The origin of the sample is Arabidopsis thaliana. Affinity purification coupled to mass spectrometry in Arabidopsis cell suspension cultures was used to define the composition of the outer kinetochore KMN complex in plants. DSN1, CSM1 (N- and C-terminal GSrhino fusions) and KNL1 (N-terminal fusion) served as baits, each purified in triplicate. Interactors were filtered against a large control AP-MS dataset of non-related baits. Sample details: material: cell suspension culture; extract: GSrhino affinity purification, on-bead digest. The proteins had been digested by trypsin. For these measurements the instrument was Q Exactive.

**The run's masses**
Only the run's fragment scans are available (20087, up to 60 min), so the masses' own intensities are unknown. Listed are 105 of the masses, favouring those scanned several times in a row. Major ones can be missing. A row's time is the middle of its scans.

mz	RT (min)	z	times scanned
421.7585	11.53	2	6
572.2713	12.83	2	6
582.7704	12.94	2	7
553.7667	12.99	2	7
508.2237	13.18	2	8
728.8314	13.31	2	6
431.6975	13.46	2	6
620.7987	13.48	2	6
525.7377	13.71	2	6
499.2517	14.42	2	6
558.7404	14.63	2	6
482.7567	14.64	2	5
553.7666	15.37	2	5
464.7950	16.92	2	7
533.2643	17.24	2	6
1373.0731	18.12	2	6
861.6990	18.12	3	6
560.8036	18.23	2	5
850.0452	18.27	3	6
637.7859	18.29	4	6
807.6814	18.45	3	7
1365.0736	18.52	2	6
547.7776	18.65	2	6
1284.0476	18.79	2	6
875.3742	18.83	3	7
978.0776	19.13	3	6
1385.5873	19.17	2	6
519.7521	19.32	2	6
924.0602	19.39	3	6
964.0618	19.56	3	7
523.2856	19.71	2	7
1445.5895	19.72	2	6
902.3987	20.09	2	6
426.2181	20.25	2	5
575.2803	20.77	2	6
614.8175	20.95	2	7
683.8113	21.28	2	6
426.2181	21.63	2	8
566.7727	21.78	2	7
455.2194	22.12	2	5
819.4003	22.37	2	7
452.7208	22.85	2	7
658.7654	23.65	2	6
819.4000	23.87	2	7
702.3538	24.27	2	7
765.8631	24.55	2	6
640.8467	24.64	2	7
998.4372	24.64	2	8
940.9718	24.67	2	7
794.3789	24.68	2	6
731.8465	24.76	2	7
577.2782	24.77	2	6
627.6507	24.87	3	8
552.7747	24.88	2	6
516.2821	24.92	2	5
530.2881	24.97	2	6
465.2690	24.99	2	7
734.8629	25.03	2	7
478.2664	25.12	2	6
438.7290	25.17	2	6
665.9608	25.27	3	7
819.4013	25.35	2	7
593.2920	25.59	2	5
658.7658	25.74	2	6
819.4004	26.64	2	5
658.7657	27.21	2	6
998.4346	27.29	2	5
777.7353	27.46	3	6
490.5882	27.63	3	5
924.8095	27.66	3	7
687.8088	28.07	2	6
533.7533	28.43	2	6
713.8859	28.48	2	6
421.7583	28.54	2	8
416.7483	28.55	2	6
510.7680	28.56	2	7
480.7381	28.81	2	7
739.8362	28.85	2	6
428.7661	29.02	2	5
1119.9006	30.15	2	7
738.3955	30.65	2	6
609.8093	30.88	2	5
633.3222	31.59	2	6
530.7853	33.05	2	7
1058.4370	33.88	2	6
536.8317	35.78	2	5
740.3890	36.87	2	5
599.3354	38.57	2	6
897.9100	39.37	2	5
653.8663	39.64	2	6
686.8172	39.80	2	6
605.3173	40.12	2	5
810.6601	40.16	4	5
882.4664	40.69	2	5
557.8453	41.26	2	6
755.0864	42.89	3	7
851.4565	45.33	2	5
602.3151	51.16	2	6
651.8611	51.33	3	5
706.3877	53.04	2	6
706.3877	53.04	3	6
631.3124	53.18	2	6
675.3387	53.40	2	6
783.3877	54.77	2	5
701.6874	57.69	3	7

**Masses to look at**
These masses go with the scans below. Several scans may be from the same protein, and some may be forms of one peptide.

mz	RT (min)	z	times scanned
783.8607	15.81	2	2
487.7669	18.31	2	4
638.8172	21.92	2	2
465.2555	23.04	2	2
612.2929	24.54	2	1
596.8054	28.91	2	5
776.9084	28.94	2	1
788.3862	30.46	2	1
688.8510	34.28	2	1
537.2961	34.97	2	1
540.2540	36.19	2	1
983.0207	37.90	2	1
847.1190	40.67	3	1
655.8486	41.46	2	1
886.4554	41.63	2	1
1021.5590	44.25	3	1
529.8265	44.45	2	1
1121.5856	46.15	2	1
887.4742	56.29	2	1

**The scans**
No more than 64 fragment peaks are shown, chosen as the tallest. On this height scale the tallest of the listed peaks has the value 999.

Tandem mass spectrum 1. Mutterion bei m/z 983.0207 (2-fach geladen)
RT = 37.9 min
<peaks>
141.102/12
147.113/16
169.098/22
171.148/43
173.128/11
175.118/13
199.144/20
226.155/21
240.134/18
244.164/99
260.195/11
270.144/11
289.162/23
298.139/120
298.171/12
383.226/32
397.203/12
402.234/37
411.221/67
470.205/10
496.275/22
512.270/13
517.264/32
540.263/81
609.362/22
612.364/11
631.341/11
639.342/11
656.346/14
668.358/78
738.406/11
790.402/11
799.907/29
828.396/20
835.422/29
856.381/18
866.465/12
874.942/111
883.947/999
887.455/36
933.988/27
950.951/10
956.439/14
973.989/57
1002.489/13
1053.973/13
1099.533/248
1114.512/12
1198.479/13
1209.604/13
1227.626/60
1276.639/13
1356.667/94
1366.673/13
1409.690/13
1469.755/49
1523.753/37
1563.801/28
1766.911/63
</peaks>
Fragment ions:
147.113	y1 +K
244.164	y2 +P
402.234	y4 +GT
517.264	y5 +D
887.455	y8 +WAI
1002.489	y9 +D
1099.533	y10 +P
1227.626	y11 +K
1356.667	y12 +E
1469.755	y13 +I
799.907	y14++ +E
835.422	y15++ +A
1766.911	y16 +P
883.947	y16++
199.144	b2 +VV
496.275	b5 +PAE
609.362	b6 +I
738.406	b7 +E
668.358	b12++
1563.801	b14 +ID
226.155	y2-H2O
1209.604	y11-H2O
874.942	y16-H2O++
171.148	a2
141.102	PA-CO internal
169.098	PA internal
298.139	PAE internal
411.221	PAEI internal
470.205	PDWA internal
540.263	PAEIE internal
Matches:
  VVPAEIEKPDWAIDGTPK (very high)

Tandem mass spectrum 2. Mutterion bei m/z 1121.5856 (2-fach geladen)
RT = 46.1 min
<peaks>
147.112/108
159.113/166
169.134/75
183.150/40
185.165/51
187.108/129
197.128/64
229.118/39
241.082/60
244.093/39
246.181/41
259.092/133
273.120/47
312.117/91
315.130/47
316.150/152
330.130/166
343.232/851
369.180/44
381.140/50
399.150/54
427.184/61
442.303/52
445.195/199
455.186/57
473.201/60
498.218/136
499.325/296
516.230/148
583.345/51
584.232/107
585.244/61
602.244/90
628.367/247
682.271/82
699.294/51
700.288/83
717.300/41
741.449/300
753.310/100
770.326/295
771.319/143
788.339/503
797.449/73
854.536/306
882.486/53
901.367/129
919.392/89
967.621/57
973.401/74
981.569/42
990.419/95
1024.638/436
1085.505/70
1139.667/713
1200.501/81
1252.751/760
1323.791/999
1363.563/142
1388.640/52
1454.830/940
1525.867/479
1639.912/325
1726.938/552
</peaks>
Fragment ions:
147.112	y1 +K
246.181	y2 +V
343.232	y3 +P
442.303	y4 +V
499.325	y5 +G
628.367	y6 +E
741.449	y7 +L
854.536	y8 +I
967.621	y9 +I
1024.638	y10 +G
1139.667	y11 +D
1252.751	y12 +L
1323.791	y13 +A
1454.830	y14 +M
1525.867	y15 +A
1639.912	y16 +N
1726.938	y17 +S
187.108	b2 +SV
316.150	b3 +E
445.195	b4 +E
516.230	b5 +A
717.300	b7 +SN
788.339	b8 +A
919.392	b9 +M
990.419	b10 +A
1388.640	b14
427.184	b4-H2O
498.218	b5-H2O
699.294	b7-H2O
770.326	b8-H2O
771.319	b8-NH3
901.367	b9-H2O
973.401	b10-NH3
159.113	a2
169.134	VP-CO internal
197.128	VP internal
229.118	VE internal
241.082	EE-H2O internal
259.092	EE internal
273.120	ASN internal
312.117	EEA-H2O internal
330.130	EEA internal
Matches:
  SVEEASNAMALDGIILEGVPVK (very high)

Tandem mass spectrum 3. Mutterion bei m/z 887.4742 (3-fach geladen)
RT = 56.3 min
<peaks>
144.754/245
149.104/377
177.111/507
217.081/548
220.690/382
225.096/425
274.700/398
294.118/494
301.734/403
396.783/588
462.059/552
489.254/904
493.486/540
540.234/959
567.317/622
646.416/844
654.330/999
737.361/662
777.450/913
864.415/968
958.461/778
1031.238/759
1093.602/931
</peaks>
Fragment ions:
646.416	y6
777.450	y7 +M
225.096	b2 +SH
540.234	b5 +SVE
864.415	b8 +PVQ
489.254	b9++ +I
294.118	b3-H2O
Matches:
  SHSVEPVQIIDTFLDTVMSVVLTK isolated at M+2 (high)

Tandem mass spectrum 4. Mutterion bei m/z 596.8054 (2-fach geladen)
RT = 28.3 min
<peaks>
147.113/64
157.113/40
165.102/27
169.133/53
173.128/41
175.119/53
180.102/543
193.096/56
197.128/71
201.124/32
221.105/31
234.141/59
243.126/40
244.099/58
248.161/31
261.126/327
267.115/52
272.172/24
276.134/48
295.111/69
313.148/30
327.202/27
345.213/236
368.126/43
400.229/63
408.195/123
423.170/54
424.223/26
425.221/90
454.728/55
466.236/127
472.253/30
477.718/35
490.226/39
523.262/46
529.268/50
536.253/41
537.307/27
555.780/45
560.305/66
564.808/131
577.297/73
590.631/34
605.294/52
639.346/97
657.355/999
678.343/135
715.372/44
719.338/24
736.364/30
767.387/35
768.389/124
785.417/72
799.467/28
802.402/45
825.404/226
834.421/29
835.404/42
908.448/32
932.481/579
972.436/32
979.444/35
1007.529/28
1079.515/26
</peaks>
Fragment ions:
147.113	y1 +K
248.161	y2 +T
345.213	y3 +P
560.305	y6 +GGT
657.355	y7 +P
785.417	y8 +Q
932.481	y9 +F
1079.515	y10 +M(+15.99)
261.126	b2 +LM(+15.99)
408.195	b3 +F
536.253	b4 +Q
327.202	y3-H2O
639.346	y7-H2O
768.389	y8-NH3
197.128	b2-CH4SO
472.253	b4-CH4SO
564.808	parent-CH4SO++
267.115	M(+15.99)F-CO internal
276.134	FQ internal
295.111	M(+15.99)F internal
313.148	PGGT internal
423.170	M(+15.99)FQ internal
Matches:
  LM(+15.99)FQPGGTPTK (very high)

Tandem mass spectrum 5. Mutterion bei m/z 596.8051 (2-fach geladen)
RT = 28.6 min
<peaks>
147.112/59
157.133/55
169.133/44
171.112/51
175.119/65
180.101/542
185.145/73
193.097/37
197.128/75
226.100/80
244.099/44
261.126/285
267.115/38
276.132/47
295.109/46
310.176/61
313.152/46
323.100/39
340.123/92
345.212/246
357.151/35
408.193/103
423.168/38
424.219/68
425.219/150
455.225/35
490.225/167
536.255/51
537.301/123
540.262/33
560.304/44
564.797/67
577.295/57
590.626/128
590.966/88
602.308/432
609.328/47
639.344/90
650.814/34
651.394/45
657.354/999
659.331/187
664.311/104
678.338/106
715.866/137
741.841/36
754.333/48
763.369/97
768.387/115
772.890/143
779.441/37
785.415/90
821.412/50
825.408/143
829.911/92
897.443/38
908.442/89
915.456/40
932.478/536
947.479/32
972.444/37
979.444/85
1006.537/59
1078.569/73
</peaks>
Same precursor as scan 4 and at about the same time. The peaks in common include that scan's b3, b4, y1, y3, y6, y7, y8 and y9.
Fragment ions:
147.112	y1 +K
345.212	y3 +PT
560.304	y6 +GGT
657.354	y7 +P
785.415	y8 +Q
932.478	y9 +F
540.262	y10++ +M(+15.99)
261.126	b2 +LM(+15.99)
408.193	b3 +F
536.255	b4 +Q
639.344	y7-H2O
768.387	y8-NH3
915.456	y9-NH3
197.128	b2-CH4SO
313.152	PGGT internal
423.168	M(+15.99)FQ internal
Matches:
  LM(+15.99)FQPGGTPTK (very high)

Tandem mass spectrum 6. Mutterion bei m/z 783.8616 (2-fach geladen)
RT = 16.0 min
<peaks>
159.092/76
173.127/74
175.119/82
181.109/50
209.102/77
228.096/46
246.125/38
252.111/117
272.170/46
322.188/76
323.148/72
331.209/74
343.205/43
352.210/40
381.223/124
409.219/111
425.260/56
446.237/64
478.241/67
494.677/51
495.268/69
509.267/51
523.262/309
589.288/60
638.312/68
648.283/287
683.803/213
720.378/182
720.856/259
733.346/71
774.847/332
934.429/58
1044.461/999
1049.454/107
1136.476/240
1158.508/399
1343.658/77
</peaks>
Fragment ions:
175.119	y1 +R
331.209	y3 +GV
589.288	y5 +EE
1044.461	y9
1158.508	y10 +N
648.283	y11++ +H
683.803	y12++ +A
409.219	b4
523.262	b5 +N
173.127	a2
381.223	a4
495.268	a5
181.109	AH-CO internal
209.102	AH internal
252.111	HN internal
322.188	IAH internal
323.148	AHN internal
Matches:
  SIAHNPENDEEGVR (very high)

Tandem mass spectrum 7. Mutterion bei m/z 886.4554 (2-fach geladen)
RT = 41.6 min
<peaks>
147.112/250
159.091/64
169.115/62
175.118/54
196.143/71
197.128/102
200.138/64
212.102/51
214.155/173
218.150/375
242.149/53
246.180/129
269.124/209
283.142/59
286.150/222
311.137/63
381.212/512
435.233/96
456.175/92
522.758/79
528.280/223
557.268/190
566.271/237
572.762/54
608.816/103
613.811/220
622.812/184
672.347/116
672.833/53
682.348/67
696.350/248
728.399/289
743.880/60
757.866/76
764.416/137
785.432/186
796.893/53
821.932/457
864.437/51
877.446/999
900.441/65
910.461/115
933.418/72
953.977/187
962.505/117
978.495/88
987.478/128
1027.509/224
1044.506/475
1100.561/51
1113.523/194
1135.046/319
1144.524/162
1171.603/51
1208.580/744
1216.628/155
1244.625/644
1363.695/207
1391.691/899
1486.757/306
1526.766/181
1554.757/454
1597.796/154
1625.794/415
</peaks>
Fragment ions:
147.112	y1 +K
218.150	y2 +A
381.212	y3 +Y
528.280	y4 +F
728.399	y6 +SL
900.441	y8 +GD
987.478	y9 +S
1100.561	y10 +L
1171.603	y11 +A
1486.757	y14 +PAF
743.880	y14++
821.932	y15++ +R
286.150	b2 +ER
672.347	b6
785.432	b7 +L
1044.506	b10 +SGD
522.758	b10++
566.271	b11++ +S
1244.625	b12 +L
622.812	b12++
1391.691	b13 +F
696.350	b13++
1554.757	b14 +Y
1625.794	b15 +A
200.138	y2-H2O
269.124	b2-NH3
1113.523	b11-H2O
557.268	b11-H2O++
613.811	b12-H2O++
1216.628	a12
1363.695	a13
1526.766	a14
1597.796	a15
877.446	parent-H2O++
283.142	FY-CO internal
311.137	FY internal
Matches:
  ERPAFALSGDSLFYAK (very high)

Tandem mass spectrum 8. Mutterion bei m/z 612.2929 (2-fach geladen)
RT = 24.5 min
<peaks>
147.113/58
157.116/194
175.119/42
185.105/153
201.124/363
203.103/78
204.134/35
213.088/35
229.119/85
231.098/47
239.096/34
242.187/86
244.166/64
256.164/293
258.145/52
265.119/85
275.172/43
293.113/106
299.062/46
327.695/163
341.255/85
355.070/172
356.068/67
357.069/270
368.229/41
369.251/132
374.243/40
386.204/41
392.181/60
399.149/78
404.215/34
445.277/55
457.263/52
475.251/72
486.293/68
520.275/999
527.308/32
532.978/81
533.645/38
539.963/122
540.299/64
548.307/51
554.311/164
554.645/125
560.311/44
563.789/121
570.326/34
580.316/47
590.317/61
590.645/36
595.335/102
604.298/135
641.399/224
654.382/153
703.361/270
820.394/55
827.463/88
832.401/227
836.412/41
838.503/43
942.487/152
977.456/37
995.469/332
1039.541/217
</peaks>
Fragment ions:
147.113	y1 +K
275.172	y2 +Q
404.215	y3 +E
475.251	y4 +A
604.298	y5 +E
703.361	y6 +V
832.401	y7 +E
995.469	y8 +Y
229.119	b2 +DI
392.181	b3 +Y
258.145	y2-NH3
386.204	y3-H2O
977.456	y8-H2O
201.124	a2
Matches:
  DIYEVEAEQK (very high)

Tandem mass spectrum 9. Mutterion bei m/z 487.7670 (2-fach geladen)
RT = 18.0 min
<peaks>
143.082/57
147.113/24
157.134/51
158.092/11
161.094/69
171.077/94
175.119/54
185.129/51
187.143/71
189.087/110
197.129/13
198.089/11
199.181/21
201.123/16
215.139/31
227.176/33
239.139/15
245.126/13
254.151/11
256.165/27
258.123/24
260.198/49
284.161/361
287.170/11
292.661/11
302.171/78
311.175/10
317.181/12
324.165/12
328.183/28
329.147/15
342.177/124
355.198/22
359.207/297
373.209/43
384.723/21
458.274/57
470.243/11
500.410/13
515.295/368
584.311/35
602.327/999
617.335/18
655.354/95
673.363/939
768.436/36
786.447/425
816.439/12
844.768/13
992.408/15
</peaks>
Fragment ions:
175.119	y1 +R
602.327	y5
673.363	y6 +A
201.123	b2 +VT
302.171	b3 +T
373.209	b4 +A
158.092	y1-NH3
584.311	y5-H2O
292.661	y5-H2O++
655.354	y6-H2O
328.183	y6-H2O++
284.161	b3-H2O
355.198	b4-H2O
157.134	AL-CO internal
185.129	AL internal
Matches:
  VTTAENALR (low)

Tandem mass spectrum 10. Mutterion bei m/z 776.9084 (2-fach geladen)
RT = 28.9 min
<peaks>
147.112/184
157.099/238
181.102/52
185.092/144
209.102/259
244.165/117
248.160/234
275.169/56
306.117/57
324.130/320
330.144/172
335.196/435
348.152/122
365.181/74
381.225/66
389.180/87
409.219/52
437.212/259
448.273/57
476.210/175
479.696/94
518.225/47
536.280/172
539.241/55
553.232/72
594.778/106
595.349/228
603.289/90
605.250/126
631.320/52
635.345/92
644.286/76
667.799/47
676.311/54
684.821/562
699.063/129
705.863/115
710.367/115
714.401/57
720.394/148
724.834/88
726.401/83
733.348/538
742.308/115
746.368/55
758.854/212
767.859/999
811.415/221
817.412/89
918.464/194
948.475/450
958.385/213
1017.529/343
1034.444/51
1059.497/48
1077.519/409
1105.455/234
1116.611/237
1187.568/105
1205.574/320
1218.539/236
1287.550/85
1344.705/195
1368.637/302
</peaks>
Fragment ions:
147.112	y1 +K
244.165	y2 +P
381.225	y3 +H
631.320	y5 +SY
817.412	y7 +SV
409.219	y7++
918.464	y8 +T
1017.529	y9 +V
1116.611	y10 +V
1344.705	y12 +DL
209.102	b2 +AH
324.130	b3 +D
437.212	b4 +L
536.280	b5 +V
635.345	b6 +V
306.117	b3-H2O
Matches:
  AHDLVVTSVSYHPK (very high)

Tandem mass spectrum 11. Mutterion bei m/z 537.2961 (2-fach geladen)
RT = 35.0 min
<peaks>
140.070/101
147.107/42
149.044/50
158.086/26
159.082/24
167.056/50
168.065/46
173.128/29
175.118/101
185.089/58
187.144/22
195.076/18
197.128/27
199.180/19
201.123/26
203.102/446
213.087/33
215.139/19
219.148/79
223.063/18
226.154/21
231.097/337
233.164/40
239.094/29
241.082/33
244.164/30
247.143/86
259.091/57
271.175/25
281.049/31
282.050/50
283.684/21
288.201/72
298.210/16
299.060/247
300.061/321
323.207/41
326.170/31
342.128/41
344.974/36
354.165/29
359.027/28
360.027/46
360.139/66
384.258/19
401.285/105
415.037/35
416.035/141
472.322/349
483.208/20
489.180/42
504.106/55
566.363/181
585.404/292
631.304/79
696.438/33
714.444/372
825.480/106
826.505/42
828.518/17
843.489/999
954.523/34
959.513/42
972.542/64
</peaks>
Fragment ions:
175.118	y1 +R
288.201	y2 +L
401.285	y3 +L
472.322	y4 +A
585.404	y5 +I
714.444	y6 +E
843.489	y7 +E
231.097	b2 +TE
360.139	b3 +E
489.180	b4 +E
271.175	y2-NH3
384.258	y3-NH3
696.438	y6-H2O
825.480	y7-H2O
954.523	y8-H2O
213.087	b2-H2O
342.128	b3-H2O
203.102	a2
241.082	EE-H2O internal
259.091	EE internal
298.210	IAL internal
Matches:
  TEEEIALLR (very high)

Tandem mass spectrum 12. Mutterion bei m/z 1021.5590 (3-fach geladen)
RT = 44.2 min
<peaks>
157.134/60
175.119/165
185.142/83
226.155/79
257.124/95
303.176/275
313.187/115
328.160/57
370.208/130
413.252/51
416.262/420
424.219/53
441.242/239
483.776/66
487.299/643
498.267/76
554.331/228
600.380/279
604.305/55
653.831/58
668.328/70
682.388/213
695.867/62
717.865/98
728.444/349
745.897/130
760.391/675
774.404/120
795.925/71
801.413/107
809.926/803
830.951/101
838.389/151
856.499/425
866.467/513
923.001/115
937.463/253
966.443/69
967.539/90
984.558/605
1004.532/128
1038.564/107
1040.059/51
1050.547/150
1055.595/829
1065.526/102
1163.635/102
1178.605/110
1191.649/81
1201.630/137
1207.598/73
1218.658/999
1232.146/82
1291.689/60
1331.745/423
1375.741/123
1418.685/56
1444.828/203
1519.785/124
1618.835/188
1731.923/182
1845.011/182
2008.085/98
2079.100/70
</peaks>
Fragment ions:
175.119	y1 +R
303.176	y2 +Q
416.262	y3 +L
487.299	y4 +A
600.380	y5 +I
728.444	y6 +Q
856.499	y7 +Q
984.558	y8 +Q
1055.595	y9 +A
1218.658	y10 +Y
1331.745	y11 +L
1444.828	y12 +L
1375.741	y24++
313.187	b3 +AIQ
370.208	b4 +G
441.242	b5 +A
554.331	b6 +I
682.388	b7 +Q
695.867	b13++
1519.785	b14 +E
760.391	b14++
1618.835	b15 +V
809.926	b15++
1731.923	b16 +L
866.467	b16++
1845.011	b17 +L
923.001	b17++
2008.085	b18 +Y
1004.532	b18++
2079.100	b19 +A
1040.059	b19++
1232.146	b22++ +QQQ
967.539	y8-NH3
1038.564	y9-NH3
1201.630	y10-NH3
424.219	b5-NH3
801.413	b15-NH3++
157.134	a2
413.252	a5
226.155	PK internal
257.124	QQ internal
328.160	AQQ internal
498.267	QQQI internal
Matches:
  AIQGAIQPKPEQEEVLLYAQQQIALQR (very high)

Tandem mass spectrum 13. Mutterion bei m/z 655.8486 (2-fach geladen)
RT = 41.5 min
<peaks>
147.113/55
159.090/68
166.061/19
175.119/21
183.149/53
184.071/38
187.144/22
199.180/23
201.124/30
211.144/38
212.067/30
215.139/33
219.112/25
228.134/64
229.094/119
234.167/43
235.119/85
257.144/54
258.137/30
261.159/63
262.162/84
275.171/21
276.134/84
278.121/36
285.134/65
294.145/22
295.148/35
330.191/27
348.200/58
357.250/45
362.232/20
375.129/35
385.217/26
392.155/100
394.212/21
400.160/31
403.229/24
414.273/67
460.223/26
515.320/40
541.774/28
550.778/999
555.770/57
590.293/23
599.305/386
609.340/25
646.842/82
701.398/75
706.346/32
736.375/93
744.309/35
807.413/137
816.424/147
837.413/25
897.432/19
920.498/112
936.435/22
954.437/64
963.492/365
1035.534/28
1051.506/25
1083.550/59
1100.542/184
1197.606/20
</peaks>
Fragment ions:
147.113	y1 +K
357.250	y3 +PL
414.273	y4 +G
515.320	y5 +T
701.398	y6 +W
816.424	y7 +D
963.492	y8 +F
1100.542	y9 +H
550.778	y9++
1197.606	y10 +P
599.305	y10++
211.144	b2 +LP
348.200	b3 +H
897.432	b7
954.437	b8 +G
1051.506	b9 +P
541.774	y9-H2O++
590.293	y10-H2O++
330.191	b3-H2O
936.435	b8-H2O
183.149	a2
646.842	parent-H2O++
235.119	PH internal
285.134	HF internal
400.160	HFD internal
159.090	imm. W
Matches:
  LPHFDWTGPLK (very high)

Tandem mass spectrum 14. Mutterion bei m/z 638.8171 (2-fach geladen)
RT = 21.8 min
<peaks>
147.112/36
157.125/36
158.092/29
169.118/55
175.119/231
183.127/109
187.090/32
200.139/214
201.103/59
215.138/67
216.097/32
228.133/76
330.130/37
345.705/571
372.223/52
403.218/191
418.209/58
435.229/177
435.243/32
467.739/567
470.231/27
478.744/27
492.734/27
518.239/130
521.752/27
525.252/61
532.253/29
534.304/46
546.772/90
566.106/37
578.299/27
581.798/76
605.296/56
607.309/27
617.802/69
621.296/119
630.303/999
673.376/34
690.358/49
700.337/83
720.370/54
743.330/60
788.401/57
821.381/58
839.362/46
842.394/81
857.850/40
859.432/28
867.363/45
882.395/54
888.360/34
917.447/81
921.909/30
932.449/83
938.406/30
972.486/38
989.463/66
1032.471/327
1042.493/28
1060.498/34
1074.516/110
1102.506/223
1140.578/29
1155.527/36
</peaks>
Fragment ions:
175.119	y1 +R
435.229	y3 +PY
534.304	y4 +V
345.705	y5++ +R
403.218	y6++ +D
467.739	y7++ +E
525.252	y8++ +D
581.798	y9++ +L
228.133	b2 +NL
743.330	b6
842.394	b7 +V
470.231	b8++ +P
1102.506	b9 +Y
158.092	y1-NH3
418.209	y3-NH3
673.376	y5-NH3
788.401	y6-NH3
917.447	y7-NH3
1032.471	y8-NH3
200.139	a2
1074.516	a9
630.303	parent-NH3++
Matches:
  NLDEDRVPYR (very high)

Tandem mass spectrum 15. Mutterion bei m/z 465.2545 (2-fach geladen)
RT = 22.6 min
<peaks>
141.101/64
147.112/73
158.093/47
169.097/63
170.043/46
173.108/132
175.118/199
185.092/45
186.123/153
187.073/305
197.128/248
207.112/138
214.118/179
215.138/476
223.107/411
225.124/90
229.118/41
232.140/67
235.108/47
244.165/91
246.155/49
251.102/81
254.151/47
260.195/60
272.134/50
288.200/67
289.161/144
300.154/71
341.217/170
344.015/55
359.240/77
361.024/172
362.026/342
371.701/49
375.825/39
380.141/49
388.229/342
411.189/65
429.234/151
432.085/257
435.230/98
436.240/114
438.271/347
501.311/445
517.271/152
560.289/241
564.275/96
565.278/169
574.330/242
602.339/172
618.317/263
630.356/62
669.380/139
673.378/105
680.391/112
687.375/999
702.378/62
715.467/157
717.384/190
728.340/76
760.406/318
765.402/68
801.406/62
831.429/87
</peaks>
Fragment ions:
175.118	y1 +R
289.161	y2 +N
388.229	y3 +V
501.311	y4 +I
630.356	y5 +E
687.375	y6 +G
300.154	b3 +EIG
158.093	y1-NH3
272.134	y2-NH3
225.124	b2-H2O
411.189	b4-H2O
215.138	a2
Matches:
  EIGEIVNR (very high)

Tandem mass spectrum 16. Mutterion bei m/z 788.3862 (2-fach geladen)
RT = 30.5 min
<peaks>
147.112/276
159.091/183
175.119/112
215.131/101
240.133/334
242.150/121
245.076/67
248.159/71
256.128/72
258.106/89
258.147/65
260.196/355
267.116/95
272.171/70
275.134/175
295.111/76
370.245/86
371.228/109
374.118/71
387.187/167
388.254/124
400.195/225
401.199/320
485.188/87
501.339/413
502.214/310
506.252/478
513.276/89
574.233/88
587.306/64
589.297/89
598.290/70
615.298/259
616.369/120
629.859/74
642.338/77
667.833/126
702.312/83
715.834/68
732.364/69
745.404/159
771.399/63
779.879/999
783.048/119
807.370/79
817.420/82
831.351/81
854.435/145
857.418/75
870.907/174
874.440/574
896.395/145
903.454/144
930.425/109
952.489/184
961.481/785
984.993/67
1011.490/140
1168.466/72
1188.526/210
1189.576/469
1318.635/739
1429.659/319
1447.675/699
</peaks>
Fragment ions:
147.112	y1 +K
260.196	y2 +L
388.254	y3 +Q
501.339	y4 +L
616.369	y5 +D
745.404	y6 +E
874.440	y7 +E
961.481	y8 +S
1189.576	y10 +DL
1318.635	y11 +E
1447.675	y12 +E
258.147	b2 +KE
387.187	b3 +E
502.214	b4 +D
615.298	b5 +L
1188.526	b10
1429.659	b12 +QL
370.245	y3-H2O
371.228	y3-NH3
857.418	y7-NH3
715.834	y12-NH3++
240.133	b2-H2O
485.188	b4-NH3
587.306	a5
779.879	parent-NH3++
242.150	LQ internal
245.076	ED internal
374.118	EED internal
Matches:
  KEEDLSEEDLQLK (high)

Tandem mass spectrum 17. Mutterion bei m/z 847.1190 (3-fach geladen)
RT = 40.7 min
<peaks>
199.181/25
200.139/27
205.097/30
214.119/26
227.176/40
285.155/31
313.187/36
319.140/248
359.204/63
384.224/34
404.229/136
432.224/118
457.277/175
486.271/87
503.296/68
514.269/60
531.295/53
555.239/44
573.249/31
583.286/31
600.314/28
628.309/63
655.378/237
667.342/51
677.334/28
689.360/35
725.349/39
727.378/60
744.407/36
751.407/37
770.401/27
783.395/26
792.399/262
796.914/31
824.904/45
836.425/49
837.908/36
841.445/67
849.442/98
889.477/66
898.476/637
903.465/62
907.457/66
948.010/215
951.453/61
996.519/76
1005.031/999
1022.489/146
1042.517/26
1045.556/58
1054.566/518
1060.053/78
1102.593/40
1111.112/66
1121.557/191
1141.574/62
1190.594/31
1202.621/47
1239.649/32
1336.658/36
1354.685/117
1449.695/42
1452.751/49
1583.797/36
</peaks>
Fragment ions:
457.277	y5
655.378	y7 +PT
770.401	y8 +D
907.457	y9 +H
1022.489	y10 +D
1583.797	y15
792.399	y15++
898.476	y17++ +VI
948.010	y18++ +V
1005.031	y19++ +N
1054.566	y20++ +V
1111.112	y21++ +L
205.097	b2 +FG
319.140	b3 +N
432.224	b4 +L
531.295	b5 +V
744.407	b7 +NV
783.395	y15-H2O++
889.477	y17-H2O++
996.519	y19-NH3++
1045.556	y20-H2O++
1102.593	y21-NH3++
514.269	b5-NH3
628.309	b6-NH3
727.378	b7-NH3
404.229	a4
503.296	a5
841.445	parent-NH3+++
214.119	VN internal
285.155	GNL internal
313.187	VNV internal
384.224	GNLV internal
677.334	PRPNPD internal
Matches:
  FGNLVNVVIPRPNPDHDPTPGVGK (very high)

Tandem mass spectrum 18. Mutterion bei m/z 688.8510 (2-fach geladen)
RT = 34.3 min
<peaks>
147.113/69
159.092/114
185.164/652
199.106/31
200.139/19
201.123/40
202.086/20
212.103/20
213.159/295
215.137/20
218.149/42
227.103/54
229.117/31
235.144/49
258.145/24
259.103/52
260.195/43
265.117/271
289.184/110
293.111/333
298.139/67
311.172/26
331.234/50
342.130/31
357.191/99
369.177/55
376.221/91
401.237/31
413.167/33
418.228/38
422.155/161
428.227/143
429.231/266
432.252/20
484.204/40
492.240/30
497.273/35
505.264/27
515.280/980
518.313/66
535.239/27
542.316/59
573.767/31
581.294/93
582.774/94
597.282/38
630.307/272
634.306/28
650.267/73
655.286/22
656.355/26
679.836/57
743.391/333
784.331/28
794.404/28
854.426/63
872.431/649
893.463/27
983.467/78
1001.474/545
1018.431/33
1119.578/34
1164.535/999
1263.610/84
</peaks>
Fragment ions:
147.113	y1 +K
218.149	y2 +A
289.184	y3 +A
418.228	y4 +E
515.280	y5 +P
630.307	y6 +D
743.391	y7 +L
872.431	y8 +E
1001.474	y9 +E
1164.535	y10 +Y
582.774	y10++
1263.610	y11 +V
213.159	b2 +LV
376.221	b3 +Y
505.264	b4 +E
634.306	b5 +E
200.139	y2-H2O
201.123	y2-NH3
497.273	y5-H2O
854.426	y8-H2O
983.467	y9-H2O
492.240	y9-H2O++
573.767	y10-H2O++
185.164	a2
679.836	parent-H2O++
199.106	PE-CO internal
227.103	PE internal
229.117	LD internal
265.117	YE-CO internal
293.111	YE internal
298.139	PEA internal
342.130	DPE internal
369.177	PEAA internal
413.167	DPEA internal
422.155	YEE internal
535.239	YEEL internal
Matches:
  LVYEELDPEAAK (very high)

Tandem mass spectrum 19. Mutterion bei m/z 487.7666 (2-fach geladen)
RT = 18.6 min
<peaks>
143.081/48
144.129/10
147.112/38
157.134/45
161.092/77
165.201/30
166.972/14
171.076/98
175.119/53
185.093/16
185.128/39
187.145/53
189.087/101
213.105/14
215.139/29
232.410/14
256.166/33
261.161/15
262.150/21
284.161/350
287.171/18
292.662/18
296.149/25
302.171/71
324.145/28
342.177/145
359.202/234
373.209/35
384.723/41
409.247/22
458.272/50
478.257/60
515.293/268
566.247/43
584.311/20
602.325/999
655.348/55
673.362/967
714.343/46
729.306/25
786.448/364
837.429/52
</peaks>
Fragment ions: no assignments
Matches: no confident match

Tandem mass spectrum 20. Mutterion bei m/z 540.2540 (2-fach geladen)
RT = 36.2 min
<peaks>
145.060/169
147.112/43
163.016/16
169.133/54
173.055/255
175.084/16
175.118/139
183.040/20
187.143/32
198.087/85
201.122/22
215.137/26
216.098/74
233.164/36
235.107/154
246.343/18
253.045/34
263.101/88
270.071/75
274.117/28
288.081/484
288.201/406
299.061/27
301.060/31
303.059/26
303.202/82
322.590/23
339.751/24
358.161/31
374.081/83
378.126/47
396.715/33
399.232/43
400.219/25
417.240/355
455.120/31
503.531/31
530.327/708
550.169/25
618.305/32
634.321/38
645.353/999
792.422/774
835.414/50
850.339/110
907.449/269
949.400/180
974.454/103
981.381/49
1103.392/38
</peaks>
Fragment ions:
175.118	y1 +R
288.201	y2 +I
417.240	y3 +E
530.327	y4 +L
645.353	y5 +D
792.422	y6 +F
396.715	y6++
907.449	y7 +D
173.055	b2 +DG
288.081	b3 +D
399.232	y3-H2O
400.219	y3-NH3
270.071	b3-H2O
145.060	a2
235.107	DF-CO internal
263.101	DF internal
358.161	DLE internal
378.126	DFD internal
Matches:
  DGDFDLEIR (very high)

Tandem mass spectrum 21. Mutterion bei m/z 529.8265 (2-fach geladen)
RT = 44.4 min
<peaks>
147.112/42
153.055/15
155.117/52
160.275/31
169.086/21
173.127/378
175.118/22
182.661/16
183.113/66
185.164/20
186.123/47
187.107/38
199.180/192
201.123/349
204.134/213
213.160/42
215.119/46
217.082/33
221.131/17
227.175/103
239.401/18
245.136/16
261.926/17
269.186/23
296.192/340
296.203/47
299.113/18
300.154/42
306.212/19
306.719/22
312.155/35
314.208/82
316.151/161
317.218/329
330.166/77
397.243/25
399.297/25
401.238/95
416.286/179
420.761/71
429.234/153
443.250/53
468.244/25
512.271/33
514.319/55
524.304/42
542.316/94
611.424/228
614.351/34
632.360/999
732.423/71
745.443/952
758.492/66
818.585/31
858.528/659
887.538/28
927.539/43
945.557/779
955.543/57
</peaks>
Fragment ions:
147.112	y1 +K
204.134	y2 +G
317.218	y3 +L
416.286	y4 +V
632.360	y6 +TD
745.443	y7 +L
858.528	y8 +L
945.557	y9 +S
201.123	b2 +LS
314.208	b3 +L
186.123	y2-H2O
187.107	y2-NH3
614.351	y6-H2O
420.761	y8-H2O++
183.113	b2-H2O
173.127	a2
185.164	VL-CO internal
199.180	LL-CO internal
213.160	VL internal
217.082	TD internal
227.175	LL internal
312.155	LTD-H2O internal
316.151	TDV internal
330.166	LTD internal
429.234	LTDV internal
443.250	LLTD internal
Matches:
  LSLLTDVLGK (very high)

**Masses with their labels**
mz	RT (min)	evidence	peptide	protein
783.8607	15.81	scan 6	SIAHNPENDEEGVR	IWS1
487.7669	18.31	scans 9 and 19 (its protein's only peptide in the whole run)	VTTAENALR (uncertain)	ARR16, if the peptide is right (rests on one peptide)
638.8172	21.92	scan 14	NLDEDRVPYR	IWS1
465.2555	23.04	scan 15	EIGEIVNR	MAP1A
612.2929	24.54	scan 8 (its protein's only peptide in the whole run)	DIYEVEAEQK	hypothetical protein (A0A7G2EIJ0) (rests on one peptide)
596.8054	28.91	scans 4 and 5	LM(+15.99)FQPGGTPTK	U2AF65B
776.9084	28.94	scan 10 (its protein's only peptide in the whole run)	AHDLVVTSVSYHPK	WD repeat domain-containing protein 83 (A0A654GE44) (rests on one peptide)
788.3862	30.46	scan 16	KEEDLSEEDLQLK	RPN1B
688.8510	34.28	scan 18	LVYEELDPEAAK	Uncharacterized protein (Q9FMN9)
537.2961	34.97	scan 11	TEEEIALLR	Eukaryotic translation initiation factor 3 subunit L (Q8H152)
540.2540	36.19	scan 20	DGDFDLEIR	IWS1
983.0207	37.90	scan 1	VVPAEIEKPDWAIDGTPK	MAP1A
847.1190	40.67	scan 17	FGNLVNVVIPRPNPDHDPTPGVGK	U2AF65B
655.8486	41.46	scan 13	LPHFDWTGPLK	MAP1A
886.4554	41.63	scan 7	ERPAFALSGDSLFYAK	At2g21390 (or a close relative)
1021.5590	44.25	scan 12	AIQGAIQPKPEQEEVLLYAQQQIALQR	U2AF65B
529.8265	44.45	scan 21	LSLLTDVLGK	IWS1
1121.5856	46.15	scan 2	SVEEASNAMALDGIILEGVPVK	U2AF65B
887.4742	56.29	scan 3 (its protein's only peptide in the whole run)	SHSVEPVQIIDTFLDTVMSVVLTK isolated at M+2	WD repeat domain-containing protein 83 (A0A654GE44) (rests on one peptide)

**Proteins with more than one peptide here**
- Scans 1, 13 and 15: 3 peptides of Methionine aminopeptidase 1A (MAP1A, Q9SLN5). These scans cover residues 92-102, 111-128 and 282-289 of its 398 residues.
- Scans 2, 4, 5, 12 and 17: 4 peptides of Splicing factor U2af large subunit B (U2AF65B, Q8L716). These scans cover residues 311-332, 451-488 and 521-544 of its 589 residues.
- Scans 3 and 10: 2 peptides of WD repeat domain-containing protein 83 (At5g64730, A0A654GE44). These scans cover residues 133-156 and 268-281 of its 299 residues.
- Scans 6, 14, 20 and 21: 4 peptides of Protein IWS1 homolog 1 (IWS1, F4ICK8). These scans cover residues 153-166, 264-273, 379-388 and 405-413 of its 502 residues.